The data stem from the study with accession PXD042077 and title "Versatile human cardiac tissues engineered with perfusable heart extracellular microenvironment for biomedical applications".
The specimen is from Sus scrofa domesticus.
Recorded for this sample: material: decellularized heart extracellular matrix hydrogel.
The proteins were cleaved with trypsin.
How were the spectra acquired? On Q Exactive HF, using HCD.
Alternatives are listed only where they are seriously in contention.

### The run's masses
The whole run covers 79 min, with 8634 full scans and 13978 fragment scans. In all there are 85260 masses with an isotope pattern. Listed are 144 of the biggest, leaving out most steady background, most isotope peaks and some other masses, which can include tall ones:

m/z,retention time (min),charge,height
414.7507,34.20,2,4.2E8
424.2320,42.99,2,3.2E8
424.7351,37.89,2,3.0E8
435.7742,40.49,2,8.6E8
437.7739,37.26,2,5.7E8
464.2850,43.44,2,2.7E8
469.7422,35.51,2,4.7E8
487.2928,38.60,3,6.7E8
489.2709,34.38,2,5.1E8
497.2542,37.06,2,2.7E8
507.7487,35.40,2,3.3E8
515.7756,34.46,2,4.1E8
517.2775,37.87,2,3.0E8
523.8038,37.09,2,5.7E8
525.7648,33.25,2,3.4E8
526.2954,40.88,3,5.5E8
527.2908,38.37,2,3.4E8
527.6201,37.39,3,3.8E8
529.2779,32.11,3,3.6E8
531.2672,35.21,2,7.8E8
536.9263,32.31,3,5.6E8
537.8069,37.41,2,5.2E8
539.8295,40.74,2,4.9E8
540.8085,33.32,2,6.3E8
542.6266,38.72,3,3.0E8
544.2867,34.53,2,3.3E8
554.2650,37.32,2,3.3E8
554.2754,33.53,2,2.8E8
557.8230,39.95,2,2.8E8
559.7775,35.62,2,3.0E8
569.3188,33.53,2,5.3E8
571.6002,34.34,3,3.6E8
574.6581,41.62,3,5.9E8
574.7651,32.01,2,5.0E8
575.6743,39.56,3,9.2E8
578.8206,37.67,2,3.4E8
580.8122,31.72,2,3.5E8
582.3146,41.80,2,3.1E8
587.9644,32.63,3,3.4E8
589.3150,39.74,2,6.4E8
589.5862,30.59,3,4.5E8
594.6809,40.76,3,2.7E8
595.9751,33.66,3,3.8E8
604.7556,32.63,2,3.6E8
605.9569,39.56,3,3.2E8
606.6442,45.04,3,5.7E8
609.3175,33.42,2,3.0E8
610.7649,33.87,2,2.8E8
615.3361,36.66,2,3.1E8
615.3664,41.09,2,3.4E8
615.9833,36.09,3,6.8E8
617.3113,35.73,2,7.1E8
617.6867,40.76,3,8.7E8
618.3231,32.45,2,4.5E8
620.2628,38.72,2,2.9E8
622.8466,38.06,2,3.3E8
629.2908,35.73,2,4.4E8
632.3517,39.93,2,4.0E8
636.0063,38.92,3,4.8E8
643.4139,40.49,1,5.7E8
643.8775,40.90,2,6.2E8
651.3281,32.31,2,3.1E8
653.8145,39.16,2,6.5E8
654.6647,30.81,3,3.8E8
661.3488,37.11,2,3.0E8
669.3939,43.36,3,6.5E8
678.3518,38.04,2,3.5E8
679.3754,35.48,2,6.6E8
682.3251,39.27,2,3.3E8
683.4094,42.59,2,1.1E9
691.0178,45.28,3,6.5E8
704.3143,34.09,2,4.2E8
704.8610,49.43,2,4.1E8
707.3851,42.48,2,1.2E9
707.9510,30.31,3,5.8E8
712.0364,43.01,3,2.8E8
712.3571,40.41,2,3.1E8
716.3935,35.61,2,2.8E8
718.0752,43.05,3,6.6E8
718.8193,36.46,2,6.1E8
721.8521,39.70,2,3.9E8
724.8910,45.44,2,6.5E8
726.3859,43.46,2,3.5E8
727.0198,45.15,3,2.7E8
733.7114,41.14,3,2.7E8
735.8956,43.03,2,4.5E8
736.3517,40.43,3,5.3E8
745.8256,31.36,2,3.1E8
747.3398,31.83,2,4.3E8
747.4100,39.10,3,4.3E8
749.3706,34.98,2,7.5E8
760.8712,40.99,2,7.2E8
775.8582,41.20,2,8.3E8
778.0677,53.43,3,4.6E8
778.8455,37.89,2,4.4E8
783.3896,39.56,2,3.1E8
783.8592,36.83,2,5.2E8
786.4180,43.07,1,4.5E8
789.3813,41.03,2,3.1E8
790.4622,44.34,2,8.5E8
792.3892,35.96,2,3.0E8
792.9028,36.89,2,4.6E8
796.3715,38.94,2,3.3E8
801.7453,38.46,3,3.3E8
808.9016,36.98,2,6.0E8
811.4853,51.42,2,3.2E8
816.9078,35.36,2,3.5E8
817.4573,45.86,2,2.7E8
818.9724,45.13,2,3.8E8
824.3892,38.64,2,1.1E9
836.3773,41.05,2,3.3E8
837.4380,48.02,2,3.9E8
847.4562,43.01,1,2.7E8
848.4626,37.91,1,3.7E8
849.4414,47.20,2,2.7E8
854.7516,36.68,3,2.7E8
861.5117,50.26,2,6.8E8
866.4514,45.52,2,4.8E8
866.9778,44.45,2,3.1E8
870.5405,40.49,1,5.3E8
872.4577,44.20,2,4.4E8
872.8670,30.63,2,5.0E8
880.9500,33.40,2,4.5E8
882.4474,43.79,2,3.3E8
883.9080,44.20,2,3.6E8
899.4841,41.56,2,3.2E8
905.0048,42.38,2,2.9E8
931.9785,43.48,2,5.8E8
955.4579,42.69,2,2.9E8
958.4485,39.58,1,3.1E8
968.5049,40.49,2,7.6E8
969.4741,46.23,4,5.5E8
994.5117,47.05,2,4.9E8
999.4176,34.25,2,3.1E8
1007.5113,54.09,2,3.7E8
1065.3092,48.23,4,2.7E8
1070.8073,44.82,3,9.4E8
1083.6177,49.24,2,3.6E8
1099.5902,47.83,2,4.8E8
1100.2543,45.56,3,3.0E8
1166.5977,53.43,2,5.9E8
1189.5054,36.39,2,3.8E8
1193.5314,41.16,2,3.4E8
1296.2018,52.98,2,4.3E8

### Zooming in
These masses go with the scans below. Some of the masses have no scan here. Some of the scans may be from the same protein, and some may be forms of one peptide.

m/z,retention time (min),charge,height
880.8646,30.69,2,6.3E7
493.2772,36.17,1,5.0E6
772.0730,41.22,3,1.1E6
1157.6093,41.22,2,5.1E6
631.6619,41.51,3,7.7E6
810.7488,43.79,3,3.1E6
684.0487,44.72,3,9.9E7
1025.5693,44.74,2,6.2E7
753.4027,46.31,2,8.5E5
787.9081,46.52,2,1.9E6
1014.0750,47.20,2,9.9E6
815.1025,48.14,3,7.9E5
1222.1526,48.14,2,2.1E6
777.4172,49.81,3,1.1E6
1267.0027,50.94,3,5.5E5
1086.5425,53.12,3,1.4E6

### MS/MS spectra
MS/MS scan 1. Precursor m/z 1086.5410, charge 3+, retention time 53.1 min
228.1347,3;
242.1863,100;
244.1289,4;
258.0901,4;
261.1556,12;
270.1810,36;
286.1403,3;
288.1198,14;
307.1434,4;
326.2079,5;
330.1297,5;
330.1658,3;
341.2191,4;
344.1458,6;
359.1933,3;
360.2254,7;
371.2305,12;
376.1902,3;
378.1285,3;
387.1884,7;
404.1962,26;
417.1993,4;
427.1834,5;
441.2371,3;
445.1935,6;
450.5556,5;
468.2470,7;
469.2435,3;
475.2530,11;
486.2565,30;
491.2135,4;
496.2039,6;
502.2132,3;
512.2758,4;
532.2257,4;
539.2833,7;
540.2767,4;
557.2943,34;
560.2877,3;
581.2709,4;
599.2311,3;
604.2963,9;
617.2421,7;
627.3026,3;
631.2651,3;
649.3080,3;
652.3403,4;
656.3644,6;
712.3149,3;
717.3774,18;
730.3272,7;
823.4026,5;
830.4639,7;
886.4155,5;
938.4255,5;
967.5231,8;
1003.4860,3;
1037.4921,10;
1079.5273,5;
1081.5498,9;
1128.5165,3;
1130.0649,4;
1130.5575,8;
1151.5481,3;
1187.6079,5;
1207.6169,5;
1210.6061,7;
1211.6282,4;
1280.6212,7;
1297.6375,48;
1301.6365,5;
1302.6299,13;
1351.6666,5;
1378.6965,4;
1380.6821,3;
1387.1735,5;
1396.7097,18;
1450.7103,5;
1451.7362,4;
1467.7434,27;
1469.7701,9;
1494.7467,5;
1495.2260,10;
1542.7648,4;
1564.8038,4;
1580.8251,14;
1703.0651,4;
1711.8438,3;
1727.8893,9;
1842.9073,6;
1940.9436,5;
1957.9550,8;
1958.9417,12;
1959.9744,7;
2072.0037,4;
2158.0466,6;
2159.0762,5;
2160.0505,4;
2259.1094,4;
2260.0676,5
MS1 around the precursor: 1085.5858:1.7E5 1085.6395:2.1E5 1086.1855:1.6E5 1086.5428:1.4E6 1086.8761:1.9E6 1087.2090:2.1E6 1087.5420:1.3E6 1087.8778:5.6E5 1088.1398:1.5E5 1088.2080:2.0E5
Peaks accounted for:
242.1863: a2
244.1289: y2-NH3
261.1556: y2
270.1810: b2
286.1403: internal-DAV
288.1198: internal-TDA
330.1297: internal-VDD
330.1658: internal-LTD
344.1458: internal-DDI
359.1933: y6^2
360.2254: y3
371.2305: b3
376.1902: internal-DFL
378.1285: internal-DDF
387.1884: internal-TDAV
417.1993: internal-DITS
445.1935: internal-DDIT
468.2470: b4-H2O
475.2530: y4
486.2565: b4
491.2135: internal-IDDF
539.2833: b5-H2O
557.2943: b5
604.2963: y5
656.3644: b6
717.3774: y6
830.4639: y7
886.4155: b8
967.5231: y8
1079.5273: y19^2
1081.5498: y9
1130.0649: y20^2
1130.5575: y20^2 isotope
1210.6061: y10
1280.6212: y11-NH3
1297.6375: y11
1301.6365: y23^2
1378.6965: y12-H2O
1396.7097: y12
1450.7103: y13-NH3
1467.7434: y13
1542.7648: y28-NH3^2
1580.8251: y14
1727.8893: y15
1842.9073: y16
1940.9436: y17-NH3
1957.9550: y17
1958.9417: y17 isotope
2158.0466: y19
2259.1094: y20
Peptide call: (cam)-VLTDAVDDITSIDDFLAVSENHILEDVNK (prob. 0.75) or other (prob. 0.25)
Source protein: Catenin alpha-1 (CTNNA1, A0A8D0SRV0), if the peptide is right

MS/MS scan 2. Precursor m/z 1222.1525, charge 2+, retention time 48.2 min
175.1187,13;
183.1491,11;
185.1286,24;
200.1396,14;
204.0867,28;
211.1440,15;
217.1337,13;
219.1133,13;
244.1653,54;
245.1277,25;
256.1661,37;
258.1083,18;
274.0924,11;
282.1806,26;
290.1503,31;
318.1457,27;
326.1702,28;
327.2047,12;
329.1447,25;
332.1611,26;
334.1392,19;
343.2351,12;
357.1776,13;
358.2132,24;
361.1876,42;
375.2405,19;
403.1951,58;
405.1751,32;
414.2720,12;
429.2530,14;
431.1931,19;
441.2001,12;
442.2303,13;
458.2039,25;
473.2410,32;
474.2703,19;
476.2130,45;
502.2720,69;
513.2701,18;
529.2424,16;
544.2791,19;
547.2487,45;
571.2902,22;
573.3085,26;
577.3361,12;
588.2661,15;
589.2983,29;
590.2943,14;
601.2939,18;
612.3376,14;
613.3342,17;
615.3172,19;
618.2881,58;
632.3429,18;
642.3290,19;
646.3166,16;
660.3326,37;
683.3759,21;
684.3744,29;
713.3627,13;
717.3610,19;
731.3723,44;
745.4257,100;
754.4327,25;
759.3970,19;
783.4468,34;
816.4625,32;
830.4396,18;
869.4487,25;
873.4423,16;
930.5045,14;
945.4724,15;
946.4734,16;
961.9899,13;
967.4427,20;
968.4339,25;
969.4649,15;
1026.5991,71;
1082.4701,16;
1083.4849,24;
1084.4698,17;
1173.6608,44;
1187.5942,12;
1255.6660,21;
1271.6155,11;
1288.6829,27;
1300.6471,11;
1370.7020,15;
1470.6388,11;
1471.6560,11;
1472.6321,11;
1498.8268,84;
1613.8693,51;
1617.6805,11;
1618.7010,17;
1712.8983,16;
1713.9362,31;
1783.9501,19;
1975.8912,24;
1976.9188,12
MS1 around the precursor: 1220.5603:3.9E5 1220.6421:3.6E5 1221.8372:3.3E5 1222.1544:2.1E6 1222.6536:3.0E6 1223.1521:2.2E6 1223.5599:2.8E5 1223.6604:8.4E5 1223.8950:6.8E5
Peaks accounted for:
185.1286: b2
244.1653: y2
256.1661: b3
258.1083: internal-ADA
282.1806: internal-PIA
290.1503: internal-AAF
326.1702: internal-DPI
329.1447: internal-ADAA
332.1611: internal-PAY
334.1392: internal-FAD
343.2351: y3
357.1776: internal-DAAV
358.2132: internal-FPI
361.1876: internal-AAFA
403.1951: internal-APAY
405.1751: internal-AFAD
414.2720: y4
429.2530: internal-FPIA
441.2001: internal-DPID
473.2410: internal-PIDF
474.2703: b5
571.2902: b6-H2O
577.3361: y5
589.2983: b6
613.3342: internal-PIAPAY
632.3429: a7
642.3290: b7-H2O
660.3326: b7
683.3759: internal-PIDFPI
713.3627: b8-H2O
731.3723: b8
745.4257: y7
816.4625: y8
830.4396: b9
945.4724: b10
946.4734: b10 isotope
1026.5991: y10
1173.6608: y11
1288.6829: y12
1498.8268: y14
1613.8693: y15
1783.9501: y17
Peptide call: IAAFADAAVDPIDFPIAPAYAVPK (prob. 0.99)
Source protein: Acetyl-CoA acetyltransferase, mitochondrial (ACAT1, A0A4X1UYA3)

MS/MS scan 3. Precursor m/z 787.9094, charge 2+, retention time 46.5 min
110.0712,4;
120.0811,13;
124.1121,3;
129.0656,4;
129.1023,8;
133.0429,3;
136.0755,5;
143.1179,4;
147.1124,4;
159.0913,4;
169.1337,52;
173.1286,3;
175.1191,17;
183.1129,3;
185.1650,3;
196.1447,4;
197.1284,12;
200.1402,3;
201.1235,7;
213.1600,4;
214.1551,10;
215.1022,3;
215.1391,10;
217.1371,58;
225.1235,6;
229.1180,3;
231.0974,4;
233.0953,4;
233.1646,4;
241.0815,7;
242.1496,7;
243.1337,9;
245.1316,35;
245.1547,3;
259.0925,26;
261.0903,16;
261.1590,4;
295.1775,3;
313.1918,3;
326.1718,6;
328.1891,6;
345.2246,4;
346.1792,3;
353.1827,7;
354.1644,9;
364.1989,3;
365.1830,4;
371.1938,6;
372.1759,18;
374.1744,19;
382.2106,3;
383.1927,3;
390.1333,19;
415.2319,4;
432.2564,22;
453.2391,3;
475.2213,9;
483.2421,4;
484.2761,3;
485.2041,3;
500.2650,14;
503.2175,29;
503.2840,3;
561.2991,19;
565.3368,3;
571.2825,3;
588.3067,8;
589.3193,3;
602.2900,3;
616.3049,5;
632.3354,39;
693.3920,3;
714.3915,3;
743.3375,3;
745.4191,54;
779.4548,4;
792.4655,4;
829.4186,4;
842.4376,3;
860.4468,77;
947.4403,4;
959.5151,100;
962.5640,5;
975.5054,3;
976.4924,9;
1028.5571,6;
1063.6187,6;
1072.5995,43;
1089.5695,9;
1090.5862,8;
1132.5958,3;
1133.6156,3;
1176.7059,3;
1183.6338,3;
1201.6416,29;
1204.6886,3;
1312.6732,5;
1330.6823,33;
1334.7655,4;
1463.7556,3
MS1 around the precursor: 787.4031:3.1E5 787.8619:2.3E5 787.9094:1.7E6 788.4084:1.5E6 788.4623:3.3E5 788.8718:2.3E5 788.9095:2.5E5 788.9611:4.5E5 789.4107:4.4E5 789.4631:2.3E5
Peaks accounted for:
175.1191: y1
185.1650: internal-IV-CO
201.1235: internal-DL-CO
213.1600: internal-IV
215.1022: internal-VD
215.1391: internal-EI-CO
217.1371: a2
225.1235: internal-EI-H2O
229.1180: internal-DL
231.0974: internal-EE-CO
233.0953: internal-ME-CO
241.0815: internal-EE-H2O
243.1337: internal-EI
245.1316: b2
259.0925: internal-EE
261.0903: internal-ME
328.1891: internal-IVD
345.2246: y3
346.1792: a3
354.1644: internal-EEI-H2O
372.1759: internal-EEI
374.1744: b3
390.1333: internal-MEE
415.2319: y4-NH3
432.2564: y4
475.2213: a4
485.2041: b4-H2O
503.2175: b4
561.2991: y5
588.3067: a5
616.3049: b5
632.3354: y6
745.4191: y7
842.4376: y8-H2O
860.4468: y8
959.5151: y9
1072.5995: y10
1183.6338: y11-H2O
1201.6416: y11
1312.6732: y12-H2O
1330.6823: y12
Peptide call: LMEEIVDLAESGIR (prob. 0.99)
Source protein: Ryanodine receptor 2 (A0A4X1UPM2)

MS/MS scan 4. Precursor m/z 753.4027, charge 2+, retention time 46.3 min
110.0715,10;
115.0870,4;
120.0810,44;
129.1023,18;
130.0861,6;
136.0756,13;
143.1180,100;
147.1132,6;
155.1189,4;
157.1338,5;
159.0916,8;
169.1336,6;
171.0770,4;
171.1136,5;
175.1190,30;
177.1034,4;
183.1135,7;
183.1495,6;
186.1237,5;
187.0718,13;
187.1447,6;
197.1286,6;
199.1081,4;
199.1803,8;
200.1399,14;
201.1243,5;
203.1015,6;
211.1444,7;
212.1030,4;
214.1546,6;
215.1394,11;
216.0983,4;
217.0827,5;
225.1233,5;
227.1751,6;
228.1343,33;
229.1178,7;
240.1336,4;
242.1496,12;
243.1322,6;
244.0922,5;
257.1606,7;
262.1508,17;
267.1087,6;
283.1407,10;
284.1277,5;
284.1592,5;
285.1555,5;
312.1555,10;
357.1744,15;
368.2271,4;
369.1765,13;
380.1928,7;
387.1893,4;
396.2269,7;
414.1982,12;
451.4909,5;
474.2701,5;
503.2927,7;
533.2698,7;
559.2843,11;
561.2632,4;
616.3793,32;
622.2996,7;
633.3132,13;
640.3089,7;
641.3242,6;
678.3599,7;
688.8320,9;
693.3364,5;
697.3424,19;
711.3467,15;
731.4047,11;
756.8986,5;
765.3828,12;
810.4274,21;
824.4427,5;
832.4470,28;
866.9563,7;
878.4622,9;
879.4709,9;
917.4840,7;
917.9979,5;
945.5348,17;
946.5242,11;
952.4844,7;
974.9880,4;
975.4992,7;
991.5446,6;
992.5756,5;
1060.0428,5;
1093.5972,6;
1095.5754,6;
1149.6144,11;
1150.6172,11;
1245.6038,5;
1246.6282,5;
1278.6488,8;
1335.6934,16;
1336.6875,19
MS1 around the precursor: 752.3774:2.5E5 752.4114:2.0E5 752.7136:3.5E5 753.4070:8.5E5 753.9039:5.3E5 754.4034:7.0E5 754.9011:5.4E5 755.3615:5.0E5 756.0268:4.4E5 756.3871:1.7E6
Peaks accounted for: no assignments
Peptide call: unassigned

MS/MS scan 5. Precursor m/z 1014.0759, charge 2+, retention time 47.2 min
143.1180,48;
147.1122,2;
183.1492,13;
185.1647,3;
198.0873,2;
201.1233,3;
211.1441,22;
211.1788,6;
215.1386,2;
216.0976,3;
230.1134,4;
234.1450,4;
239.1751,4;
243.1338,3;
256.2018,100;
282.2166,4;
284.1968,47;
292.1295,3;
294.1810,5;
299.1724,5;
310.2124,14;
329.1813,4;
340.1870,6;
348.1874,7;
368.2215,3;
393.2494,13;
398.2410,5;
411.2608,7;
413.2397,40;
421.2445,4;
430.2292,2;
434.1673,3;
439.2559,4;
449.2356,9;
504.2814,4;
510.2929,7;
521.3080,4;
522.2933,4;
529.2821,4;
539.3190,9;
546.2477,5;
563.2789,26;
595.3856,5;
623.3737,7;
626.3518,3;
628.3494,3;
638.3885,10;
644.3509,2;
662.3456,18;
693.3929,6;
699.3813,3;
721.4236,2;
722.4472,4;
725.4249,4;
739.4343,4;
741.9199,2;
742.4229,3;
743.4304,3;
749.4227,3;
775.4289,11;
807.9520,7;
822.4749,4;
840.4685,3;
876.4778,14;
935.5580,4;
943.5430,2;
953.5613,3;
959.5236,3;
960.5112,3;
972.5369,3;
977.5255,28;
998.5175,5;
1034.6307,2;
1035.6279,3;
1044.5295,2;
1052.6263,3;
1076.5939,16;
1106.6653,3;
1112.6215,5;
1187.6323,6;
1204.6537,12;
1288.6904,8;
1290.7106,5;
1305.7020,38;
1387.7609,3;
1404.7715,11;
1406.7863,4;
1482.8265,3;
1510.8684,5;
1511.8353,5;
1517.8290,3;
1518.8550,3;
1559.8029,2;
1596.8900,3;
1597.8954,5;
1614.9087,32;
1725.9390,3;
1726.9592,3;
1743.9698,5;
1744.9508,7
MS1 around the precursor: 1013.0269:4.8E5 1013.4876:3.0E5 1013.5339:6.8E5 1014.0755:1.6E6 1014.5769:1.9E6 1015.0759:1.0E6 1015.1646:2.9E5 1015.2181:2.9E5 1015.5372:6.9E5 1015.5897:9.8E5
Peaks accounted for:
143.1180: a1
147.1122: y1
183.1492: internal-PL-CO
198.0873: internal-NT-H2O
201.1233: internal-VT
211.1441: internal-PL
215.1386: internal-TL
216.0976: internal-NT
230.1134: internal-TQ
234.1450: y2
243.1338: internal-LE
256.2018: a2
284.1968: b2
310.2124: internal-PLV
329.1813: internal-VTQ
340.1870: internal-LEP
348.1874: y3
411.2608: internal-PLVT
413.2397: b3
430.2292: internal-TQVT
439.2559: internal-EPLV
449.2356: y4
510.2929: b4
539.3190: internal-PLVTQ
546.2477: y5-NH3
563.2789: y5
595.3856: a5
623.3737: b5
638.3885: internal-PLVTQV
644.3509: y12-H2O^2
662.3456: y6
722.4472: b6
775.4289: y7
807.9520: y15^2
876.4778: y8
959.5236: y9-H2O
977.5255: y9
1076.5939: y10
1187.6323: y11-NH3
1204.6537: y11
1305.7020: y12
1404.7715: y13
1596.8900: y15-H2O
1597.8954: y15-H2O isotope
1614.9087: y15
1725.9390: y16-H2O
Peptide call: (cam)-LLEPLVTQVTTLVNTNSK (prob. 0.70) or other (prob. 0.30)
Source protein: Catenin alpha-1 (CTNNA1, A0A8D0SRV0), if the peptide is right

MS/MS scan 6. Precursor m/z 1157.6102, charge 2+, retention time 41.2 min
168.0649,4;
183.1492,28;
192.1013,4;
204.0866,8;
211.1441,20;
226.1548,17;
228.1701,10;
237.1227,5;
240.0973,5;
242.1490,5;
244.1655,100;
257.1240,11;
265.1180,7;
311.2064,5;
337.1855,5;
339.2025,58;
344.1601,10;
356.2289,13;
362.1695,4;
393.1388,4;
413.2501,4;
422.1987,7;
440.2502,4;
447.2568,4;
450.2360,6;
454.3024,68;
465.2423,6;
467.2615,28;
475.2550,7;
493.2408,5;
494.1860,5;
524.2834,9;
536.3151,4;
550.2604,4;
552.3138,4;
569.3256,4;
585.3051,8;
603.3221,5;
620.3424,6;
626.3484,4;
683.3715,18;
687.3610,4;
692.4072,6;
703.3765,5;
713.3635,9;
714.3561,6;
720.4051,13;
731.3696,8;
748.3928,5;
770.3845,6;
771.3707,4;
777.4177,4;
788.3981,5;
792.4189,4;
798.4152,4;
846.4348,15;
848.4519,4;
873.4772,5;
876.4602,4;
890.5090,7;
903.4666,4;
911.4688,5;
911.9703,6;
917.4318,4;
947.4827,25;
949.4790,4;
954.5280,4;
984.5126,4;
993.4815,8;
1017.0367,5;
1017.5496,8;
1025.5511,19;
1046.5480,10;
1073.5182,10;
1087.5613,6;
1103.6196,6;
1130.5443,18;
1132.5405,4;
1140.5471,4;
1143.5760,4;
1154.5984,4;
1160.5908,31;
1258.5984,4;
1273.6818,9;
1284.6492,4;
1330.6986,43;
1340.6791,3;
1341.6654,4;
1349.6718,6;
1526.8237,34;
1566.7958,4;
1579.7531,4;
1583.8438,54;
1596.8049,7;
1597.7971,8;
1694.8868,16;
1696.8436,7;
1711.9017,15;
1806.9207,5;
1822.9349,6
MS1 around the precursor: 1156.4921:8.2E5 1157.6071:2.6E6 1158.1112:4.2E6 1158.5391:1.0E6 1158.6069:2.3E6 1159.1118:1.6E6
Peaks accounted for:
183.1492: internal-PL-CO
211.1441: internal-PL
226.1548: y2-H2O
237.1227: a2
242.1490: internal-LQ
244.1655: y2
257.1240: internal-QQ
265.1180: b2
339.2025: internal-PLQ
344.1601: b3-H2O
362.1695: b3
393.1388: internal-YGGD
440.2502: internal-TPLQ
447.2568: a4
454.3024: y4
467.2615: internal-PLQQ
475.2550: b4
524.2834: internal-PLQQG
569.3256: y5
585.3051: b5-H2O
626.3484: y6
683.3715: y7
703.3765: a6
713.3635: b6-H2O
731.3696: b6
770.3845: b7-H2O
771.3707: b7-NH3
788.3981: b7
792.4189: y16^2
846.4348: y8
911.4688: y18-H2O^2
911.9703: y18-NH3^2
947.4827: y9
984.5126: b9
1017.0367: y20-NH3^2
1025.5511: y20^2
1046.5480: y10
1143.5760: y11-NH3
1160.5908: y11
1273.6818: y12
1330.6986: y13
1526.8237: y15
1566.7958: y16-NH3
1583.8438: y16
1694.8868: y17-NH3
1711.9017: y17
1822.9349: y18-NH3
Peptide call: YTPLQQGPVGINVTYGGDPIPK (prob. 0.99)
Source protein: Filamin A, alpha (FLNA, A0A0B8RSX6)

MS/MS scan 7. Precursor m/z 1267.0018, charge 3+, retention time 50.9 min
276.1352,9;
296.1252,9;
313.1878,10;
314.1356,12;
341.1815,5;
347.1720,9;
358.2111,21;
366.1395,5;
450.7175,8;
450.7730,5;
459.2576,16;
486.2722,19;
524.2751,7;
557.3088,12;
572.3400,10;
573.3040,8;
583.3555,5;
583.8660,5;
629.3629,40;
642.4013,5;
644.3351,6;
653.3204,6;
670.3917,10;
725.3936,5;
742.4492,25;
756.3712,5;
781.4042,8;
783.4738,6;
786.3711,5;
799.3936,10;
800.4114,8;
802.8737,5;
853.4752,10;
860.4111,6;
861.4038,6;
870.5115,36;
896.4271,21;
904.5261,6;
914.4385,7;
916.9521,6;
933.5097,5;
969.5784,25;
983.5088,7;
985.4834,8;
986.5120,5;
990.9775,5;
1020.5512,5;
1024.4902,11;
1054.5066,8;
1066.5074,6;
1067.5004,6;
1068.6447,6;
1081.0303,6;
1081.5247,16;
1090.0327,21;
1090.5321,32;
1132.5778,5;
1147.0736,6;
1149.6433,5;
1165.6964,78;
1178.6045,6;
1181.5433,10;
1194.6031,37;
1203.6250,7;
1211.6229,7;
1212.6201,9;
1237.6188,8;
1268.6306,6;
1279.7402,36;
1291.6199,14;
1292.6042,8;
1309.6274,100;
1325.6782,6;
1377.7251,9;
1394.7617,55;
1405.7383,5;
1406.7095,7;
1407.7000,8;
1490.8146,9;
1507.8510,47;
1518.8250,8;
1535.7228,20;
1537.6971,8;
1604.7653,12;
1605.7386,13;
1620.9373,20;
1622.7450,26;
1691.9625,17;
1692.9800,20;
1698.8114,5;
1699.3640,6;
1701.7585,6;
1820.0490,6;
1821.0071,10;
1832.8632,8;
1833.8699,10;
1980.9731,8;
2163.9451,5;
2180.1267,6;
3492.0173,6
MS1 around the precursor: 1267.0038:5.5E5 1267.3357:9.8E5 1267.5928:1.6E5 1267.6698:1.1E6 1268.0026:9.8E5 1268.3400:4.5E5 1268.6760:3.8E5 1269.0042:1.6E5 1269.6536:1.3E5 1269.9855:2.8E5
Peaks accounted for:
276.1352: internal-FQ
296.1252: internal-SPE-H2O
313.1878: b3
314.1356: internal-SPE
341.1815: y3-NH3
347.1720: internal-FQA
358.2111: y3
459.2576: y4
486.2722: internal-PLFQ
524.2751: internal-PESPL
557.3088: internal-PLFQA
572.3400: y5
583.3555: y11^2
629.3629: y6
653.3204: internal-PSPEEL
670.3917: internal-PLFQAI
742.4492: y7
781.4042: b7
802.8737: b15-H2O^2
853.4752: y8-NH3
860.4111: b16^2
870.5115: y8
896.4271: b8
916.9521: b17^2
969.5784: y9
1024.4902: b9
1054.5066: b19^2
1068.6447: y10
1081.0303: b20-H2O^2
1081.5247: b10
1090.0327: b20^2
1090.5321: b20^2 isotope
1165.6964: y11
1194.6031: b11
1279.7402: y12
1291.6199: b12-H2O
1292.6042: b12-NH3
1309.6274: b12
1377.7251: y13-NH3
1394.7617: y13
1406.7095: b26-H2O^2
1490.8146: y14-NH3
1507.8510: y14
1535.7228: b14
1604.7653: b15-H2O
1605.7386: b15-NH3
1620.9373: y15
1622.7450: b15
1691.9625: y16
1692.9800: y16 isotope
1820.0490: y17
Peptide call: KPSPEELDQGIDPESPLFQAILDNPVVQLGLTNPK (prob. 0.99)
Source protein: Calmodulin regulated spectrin associated protein 1 (CAMSAP1, A0A8D1K8H0)

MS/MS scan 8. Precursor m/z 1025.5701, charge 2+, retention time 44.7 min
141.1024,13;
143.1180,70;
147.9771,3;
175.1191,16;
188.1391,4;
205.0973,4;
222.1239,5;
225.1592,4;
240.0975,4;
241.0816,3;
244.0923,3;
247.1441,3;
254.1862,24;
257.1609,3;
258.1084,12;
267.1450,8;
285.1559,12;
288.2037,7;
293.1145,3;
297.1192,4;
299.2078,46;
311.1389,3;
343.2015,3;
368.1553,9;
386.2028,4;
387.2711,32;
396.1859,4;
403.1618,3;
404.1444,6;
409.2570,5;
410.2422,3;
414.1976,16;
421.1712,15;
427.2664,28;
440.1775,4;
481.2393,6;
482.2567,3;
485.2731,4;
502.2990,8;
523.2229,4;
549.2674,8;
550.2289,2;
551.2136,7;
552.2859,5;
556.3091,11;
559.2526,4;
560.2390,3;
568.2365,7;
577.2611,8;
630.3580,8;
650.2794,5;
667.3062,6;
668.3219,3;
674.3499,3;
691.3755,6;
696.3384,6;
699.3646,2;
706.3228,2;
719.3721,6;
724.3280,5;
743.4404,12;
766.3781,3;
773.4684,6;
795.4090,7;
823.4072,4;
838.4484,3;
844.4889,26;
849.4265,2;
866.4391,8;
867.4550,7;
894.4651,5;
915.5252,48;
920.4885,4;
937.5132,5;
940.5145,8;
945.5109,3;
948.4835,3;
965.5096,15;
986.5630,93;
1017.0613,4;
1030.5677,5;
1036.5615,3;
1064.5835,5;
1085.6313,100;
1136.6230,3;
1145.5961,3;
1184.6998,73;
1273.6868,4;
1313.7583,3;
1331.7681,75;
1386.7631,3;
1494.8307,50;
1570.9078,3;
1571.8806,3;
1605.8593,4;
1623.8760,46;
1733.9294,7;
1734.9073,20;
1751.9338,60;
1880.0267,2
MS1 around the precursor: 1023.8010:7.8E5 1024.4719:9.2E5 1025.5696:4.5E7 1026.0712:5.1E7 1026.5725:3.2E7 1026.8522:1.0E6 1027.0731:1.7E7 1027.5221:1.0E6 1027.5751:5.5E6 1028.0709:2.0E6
Peaks accounted for:
175.1191: y1
257.1609: y2-NH3
838.4484: a9
866.4391: b9
937.5132: a10
965.5096: b10
986.5630: y9
1017.0613: precursor-NH3^2
1064.5835: b11
1085.6313: y10
1184.6998: y11
Peptide call: HLVSSASPSVVLSTKPADVR (prob. 0.60) or other (prob. 0.40)
Source protein: C2 calcium dependent domain containing 2 (C2CD2, I3L9E6), if the peptide is right

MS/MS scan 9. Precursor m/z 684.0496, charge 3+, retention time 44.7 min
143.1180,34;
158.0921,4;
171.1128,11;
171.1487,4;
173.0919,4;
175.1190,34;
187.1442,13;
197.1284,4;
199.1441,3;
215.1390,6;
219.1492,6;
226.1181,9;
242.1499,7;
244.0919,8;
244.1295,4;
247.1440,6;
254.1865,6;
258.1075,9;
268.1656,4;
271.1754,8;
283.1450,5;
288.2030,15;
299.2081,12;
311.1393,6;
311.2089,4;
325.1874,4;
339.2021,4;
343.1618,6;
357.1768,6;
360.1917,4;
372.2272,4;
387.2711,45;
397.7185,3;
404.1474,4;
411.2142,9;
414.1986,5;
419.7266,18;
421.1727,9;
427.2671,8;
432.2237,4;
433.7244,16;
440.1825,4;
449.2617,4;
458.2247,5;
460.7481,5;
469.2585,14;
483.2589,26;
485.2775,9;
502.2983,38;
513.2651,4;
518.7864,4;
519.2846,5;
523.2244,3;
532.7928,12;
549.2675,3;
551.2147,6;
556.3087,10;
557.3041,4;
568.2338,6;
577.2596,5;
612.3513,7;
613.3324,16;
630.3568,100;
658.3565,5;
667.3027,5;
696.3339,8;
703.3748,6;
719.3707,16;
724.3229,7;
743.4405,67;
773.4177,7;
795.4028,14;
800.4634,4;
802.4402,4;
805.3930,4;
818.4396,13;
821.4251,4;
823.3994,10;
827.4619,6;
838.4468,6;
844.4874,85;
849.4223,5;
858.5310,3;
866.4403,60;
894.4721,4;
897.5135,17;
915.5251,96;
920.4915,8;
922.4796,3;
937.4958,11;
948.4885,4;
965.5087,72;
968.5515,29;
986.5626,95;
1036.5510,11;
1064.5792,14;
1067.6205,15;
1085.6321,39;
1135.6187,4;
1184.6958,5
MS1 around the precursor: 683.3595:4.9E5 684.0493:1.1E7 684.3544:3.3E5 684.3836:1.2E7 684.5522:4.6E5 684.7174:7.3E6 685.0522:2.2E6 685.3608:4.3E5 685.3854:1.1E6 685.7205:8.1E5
Peaks accounted for:
158.0921: y1-NH3
175.1190: y1
343.1618: internal-SASP
433.7244: b9^2
483.2589: b10^2
485.2775: y9-NH3^2
532.7928: b11^2
557.3041: y5
838.4468: a9
866.4403: b9
965.5087: b10
968.5515: y9-H2O
986.5626: y9
1064.5792: b11
1067.6205: y10-H2O
1085.6321: y10
1184.6958: y11
Peptide call: HLVSSASPSVVLSTKPADVR (prob. 0.80) or other (prob. 0.20)
Source protein: C2 calcium dependent domain containing 2 (C2CD2, I3L9E6), if the peptide is right

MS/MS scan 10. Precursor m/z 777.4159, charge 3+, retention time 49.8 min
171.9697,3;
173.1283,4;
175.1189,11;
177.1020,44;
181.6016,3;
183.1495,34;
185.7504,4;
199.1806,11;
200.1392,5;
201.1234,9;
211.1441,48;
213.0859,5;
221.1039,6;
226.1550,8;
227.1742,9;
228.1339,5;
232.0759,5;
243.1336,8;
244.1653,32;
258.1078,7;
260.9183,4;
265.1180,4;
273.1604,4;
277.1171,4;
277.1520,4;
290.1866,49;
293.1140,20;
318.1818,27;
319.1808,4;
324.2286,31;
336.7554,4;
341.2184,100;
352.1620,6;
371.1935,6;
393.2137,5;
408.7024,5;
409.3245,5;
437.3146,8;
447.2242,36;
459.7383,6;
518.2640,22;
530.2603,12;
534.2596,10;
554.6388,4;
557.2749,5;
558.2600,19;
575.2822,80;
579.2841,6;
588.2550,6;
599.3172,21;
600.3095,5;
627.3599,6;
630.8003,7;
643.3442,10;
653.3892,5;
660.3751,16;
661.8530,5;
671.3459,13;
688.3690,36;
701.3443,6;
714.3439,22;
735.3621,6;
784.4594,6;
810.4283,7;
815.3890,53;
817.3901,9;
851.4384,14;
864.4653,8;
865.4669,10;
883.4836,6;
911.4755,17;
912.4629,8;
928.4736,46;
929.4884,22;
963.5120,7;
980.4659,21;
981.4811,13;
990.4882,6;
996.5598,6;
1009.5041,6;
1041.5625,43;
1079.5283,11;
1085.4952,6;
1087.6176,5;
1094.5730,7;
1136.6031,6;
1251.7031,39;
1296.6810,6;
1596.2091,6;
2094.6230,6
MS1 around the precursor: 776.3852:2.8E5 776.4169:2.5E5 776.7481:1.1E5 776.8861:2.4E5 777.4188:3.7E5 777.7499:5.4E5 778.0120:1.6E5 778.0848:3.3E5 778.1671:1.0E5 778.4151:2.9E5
Peaks accounted for:
177.1020: a1
183.1495: internal-PI-CO
199.1806: internal-II-CO
211.1441: internal-PI
226.1550: y2-H2O
227.1742: internal-II
228.1339: y4^2
243.1336: internal-LE
244.1653: y2
258.1078: internal-EAG
265.1180: internal-YE-CO
290.1866: a2
293.1140: internal-YE
318.1818: b2
324.2286: internal-PII
341.2184: y3
371.1935: internal-LEAG
437.3146: internal-PIII
447.2242: b3
518.2640: b4
557.2749: b5-H2O
575.2822: b5
599.3172: y6
653.3892: internal-PIIITD
660.3751: a6
688.3690: b6
714.3439: y7
815.3890: y8
851.4384: b7
928.4736: y9
980.4659: b8
1041.5625: y10
1079.5283: b9
1251.7031: y12
Peptide call: (cam)-FLEAGIYEVPIIITDSGNPPK (prob. 0.70) or other (prob. 0.30)
Source protein: Cadherin-2 (CDH2, A0A4X1VGU7), if the peptide is right

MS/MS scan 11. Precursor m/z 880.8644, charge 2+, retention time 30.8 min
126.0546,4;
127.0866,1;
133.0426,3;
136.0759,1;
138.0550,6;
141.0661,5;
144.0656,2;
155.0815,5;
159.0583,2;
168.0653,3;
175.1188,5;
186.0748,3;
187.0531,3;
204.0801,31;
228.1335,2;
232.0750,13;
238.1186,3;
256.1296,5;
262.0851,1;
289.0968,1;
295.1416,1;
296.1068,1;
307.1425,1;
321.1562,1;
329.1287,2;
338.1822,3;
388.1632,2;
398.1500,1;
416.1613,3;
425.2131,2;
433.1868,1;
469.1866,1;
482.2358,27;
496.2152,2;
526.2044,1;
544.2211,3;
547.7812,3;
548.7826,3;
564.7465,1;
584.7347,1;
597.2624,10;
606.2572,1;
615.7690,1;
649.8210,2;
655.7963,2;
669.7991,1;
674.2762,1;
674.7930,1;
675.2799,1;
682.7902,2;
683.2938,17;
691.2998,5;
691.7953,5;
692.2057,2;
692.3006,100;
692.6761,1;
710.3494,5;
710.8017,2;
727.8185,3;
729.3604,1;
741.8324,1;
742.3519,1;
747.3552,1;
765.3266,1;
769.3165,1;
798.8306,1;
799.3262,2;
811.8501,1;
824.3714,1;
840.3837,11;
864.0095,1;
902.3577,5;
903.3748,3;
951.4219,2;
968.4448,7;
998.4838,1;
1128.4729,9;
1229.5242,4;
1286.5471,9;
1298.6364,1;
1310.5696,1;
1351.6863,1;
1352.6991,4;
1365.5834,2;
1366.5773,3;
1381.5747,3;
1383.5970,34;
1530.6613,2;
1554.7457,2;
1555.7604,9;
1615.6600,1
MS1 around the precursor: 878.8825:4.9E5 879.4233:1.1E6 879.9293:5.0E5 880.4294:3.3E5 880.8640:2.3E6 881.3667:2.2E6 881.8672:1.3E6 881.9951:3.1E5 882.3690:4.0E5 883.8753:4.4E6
Peaks accounted for: no assignments
Peptide call: unassigned

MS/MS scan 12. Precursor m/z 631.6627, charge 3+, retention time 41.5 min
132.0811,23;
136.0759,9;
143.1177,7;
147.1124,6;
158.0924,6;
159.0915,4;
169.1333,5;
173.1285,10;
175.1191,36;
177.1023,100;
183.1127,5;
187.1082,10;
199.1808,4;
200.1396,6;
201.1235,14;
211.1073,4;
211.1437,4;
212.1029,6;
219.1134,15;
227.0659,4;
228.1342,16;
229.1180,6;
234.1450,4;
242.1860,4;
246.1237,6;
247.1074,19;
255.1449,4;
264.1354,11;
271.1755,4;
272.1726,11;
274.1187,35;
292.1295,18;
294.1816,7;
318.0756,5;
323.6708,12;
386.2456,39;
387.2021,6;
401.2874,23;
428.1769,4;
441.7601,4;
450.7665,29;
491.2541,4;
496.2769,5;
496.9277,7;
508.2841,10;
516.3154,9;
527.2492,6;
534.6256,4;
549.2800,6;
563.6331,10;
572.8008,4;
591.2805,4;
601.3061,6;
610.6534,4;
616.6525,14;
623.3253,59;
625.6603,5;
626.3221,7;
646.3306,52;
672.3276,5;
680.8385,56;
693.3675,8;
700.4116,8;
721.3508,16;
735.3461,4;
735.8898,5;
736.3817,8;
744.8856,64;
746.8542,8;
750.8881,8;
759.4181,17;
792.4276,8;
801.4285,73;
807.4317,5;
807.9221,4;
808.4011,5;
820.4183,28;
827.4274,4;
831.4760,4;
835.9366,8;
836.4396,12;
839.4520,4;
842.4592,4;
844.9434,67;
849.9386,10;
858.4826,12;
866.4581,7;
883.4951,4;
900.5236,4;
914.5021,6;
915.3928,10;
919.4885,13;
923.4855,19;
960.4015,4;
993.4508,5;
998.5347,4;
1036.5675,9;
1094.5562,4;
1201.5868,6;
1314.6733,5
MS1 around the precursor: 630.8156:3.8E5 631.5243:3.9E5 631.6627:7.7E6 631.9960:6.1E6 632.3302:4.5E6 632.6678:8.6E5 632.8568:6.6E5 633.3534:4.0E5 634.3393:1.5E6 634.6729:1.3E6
Peaks accounted for:
158.0924: y1-NH3
173.1285: internal-SL-CO
175.1191: y1
177.1023: a1
183.1127: internal-SL-H2O
201.1235: internal-SL
211.1073: internal-EV-H2O
229.1180: internal-EV
242.1860: internal-LK
264.1354: a2
271.1755: y2-NH3
274.1187: b2-H2O
292.1295: b2
386.2456: y6^2
387.2021: b3-H2O
401.2874: y3
441.7601: y7-H2O^2
450.7665: y7^2
496.9277: y12^3
508.2841: y8^2
516.3154: y4
563.6331: y14^3
572.8008: y9^2
623.3253: y10^2
625.6603: precursor-H2O^3
672.3276: y11-NH3^2
680.8385: y11^2
744.8856: y12^2
746.8542: b12^2
792.4276: y13-H2O^2
801.4285: y13^2
835.9366: y14-H2O^2
836.4396: y14-H2O^2 isotope
844.9434: y14^2
883.4951: y7-NH3
900.5236: y7
993.4508: b8
998.5347: y8-NH3
Peptide call: (cam)-FSLKDTEDEVRDIIR (prob. 0.85) or other (prob. 0.15)
Source protein: Ryanodine receptor 2 (A0A4X1UPM2)

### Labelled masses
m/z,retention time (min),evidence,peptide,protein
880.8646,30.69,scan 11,not assigned,-
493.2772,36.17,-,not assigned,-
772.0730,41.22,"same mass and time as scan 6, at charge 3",YTPLQQGPVGINVTYGGDPIPK,FLNA
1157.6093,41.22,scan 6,YTPLQQGPVGINVTYGGDPIPK,FLNA
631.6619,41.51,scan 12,(cam)-FSLKDTEDEVRDIIR,Ryanodine receptor 2 (A0A4X1UPM2)
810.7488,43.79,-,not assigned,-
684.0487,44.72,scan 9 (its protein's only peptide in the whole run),HLVSSASPSVVLSTKPADVR (uncertain),"C2CD2, if the peptide is right (rests on one peptide)"
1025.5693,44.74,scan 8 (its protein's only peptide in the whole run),HLVSSASPSVVLSTKPADVR (uncertain),"C2CD2, if the peptide is right (rests on one peptide)"
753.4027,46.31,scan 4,not assigned,-
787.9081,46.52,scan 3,LMEEIVDLAESGIR,Ryanodine receptor 2 (A0A4X1UPM2)
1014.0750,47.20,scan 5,(cam)-LLEPLVTQVTTLVNTNSK (uncertain),"CTNNA1, if the peptide is right"
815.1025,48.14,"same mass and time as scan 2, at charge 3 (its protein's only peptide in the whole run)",IAAFADAAVDPIDFPIAPAYAVPK,ACAT1 (rests on one peptide)
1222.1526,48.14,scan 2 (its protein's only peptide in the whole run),IAAFADAAVDPIDFPIAPAYAVPK,ACAT1 (rests on one peptide)
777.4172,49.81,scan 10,(cam)-FLEAGIYEVPIIITDSGNPPK (uncertain),"CDH2, if the peptide is right"
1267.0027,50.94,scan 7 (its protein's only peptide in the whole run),KPSPEELDQGIDPESPLFQAILDNPVVQLGLTNPK,CAMSAP1 (rests on one peptide)
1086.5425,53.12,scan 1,(cam)-VLTDAVDDITSIDDFLAVSENHILEDVNK (uncertain),"CTNNA1, if the peptide is right"

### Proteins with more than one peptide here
- Scans 3 and 12: 2 peptides of Ryanodine receptor 2 (A0A4X1UPM2). These scans cover residues 3215-3228 and 3497-3511 of its 4967 residues.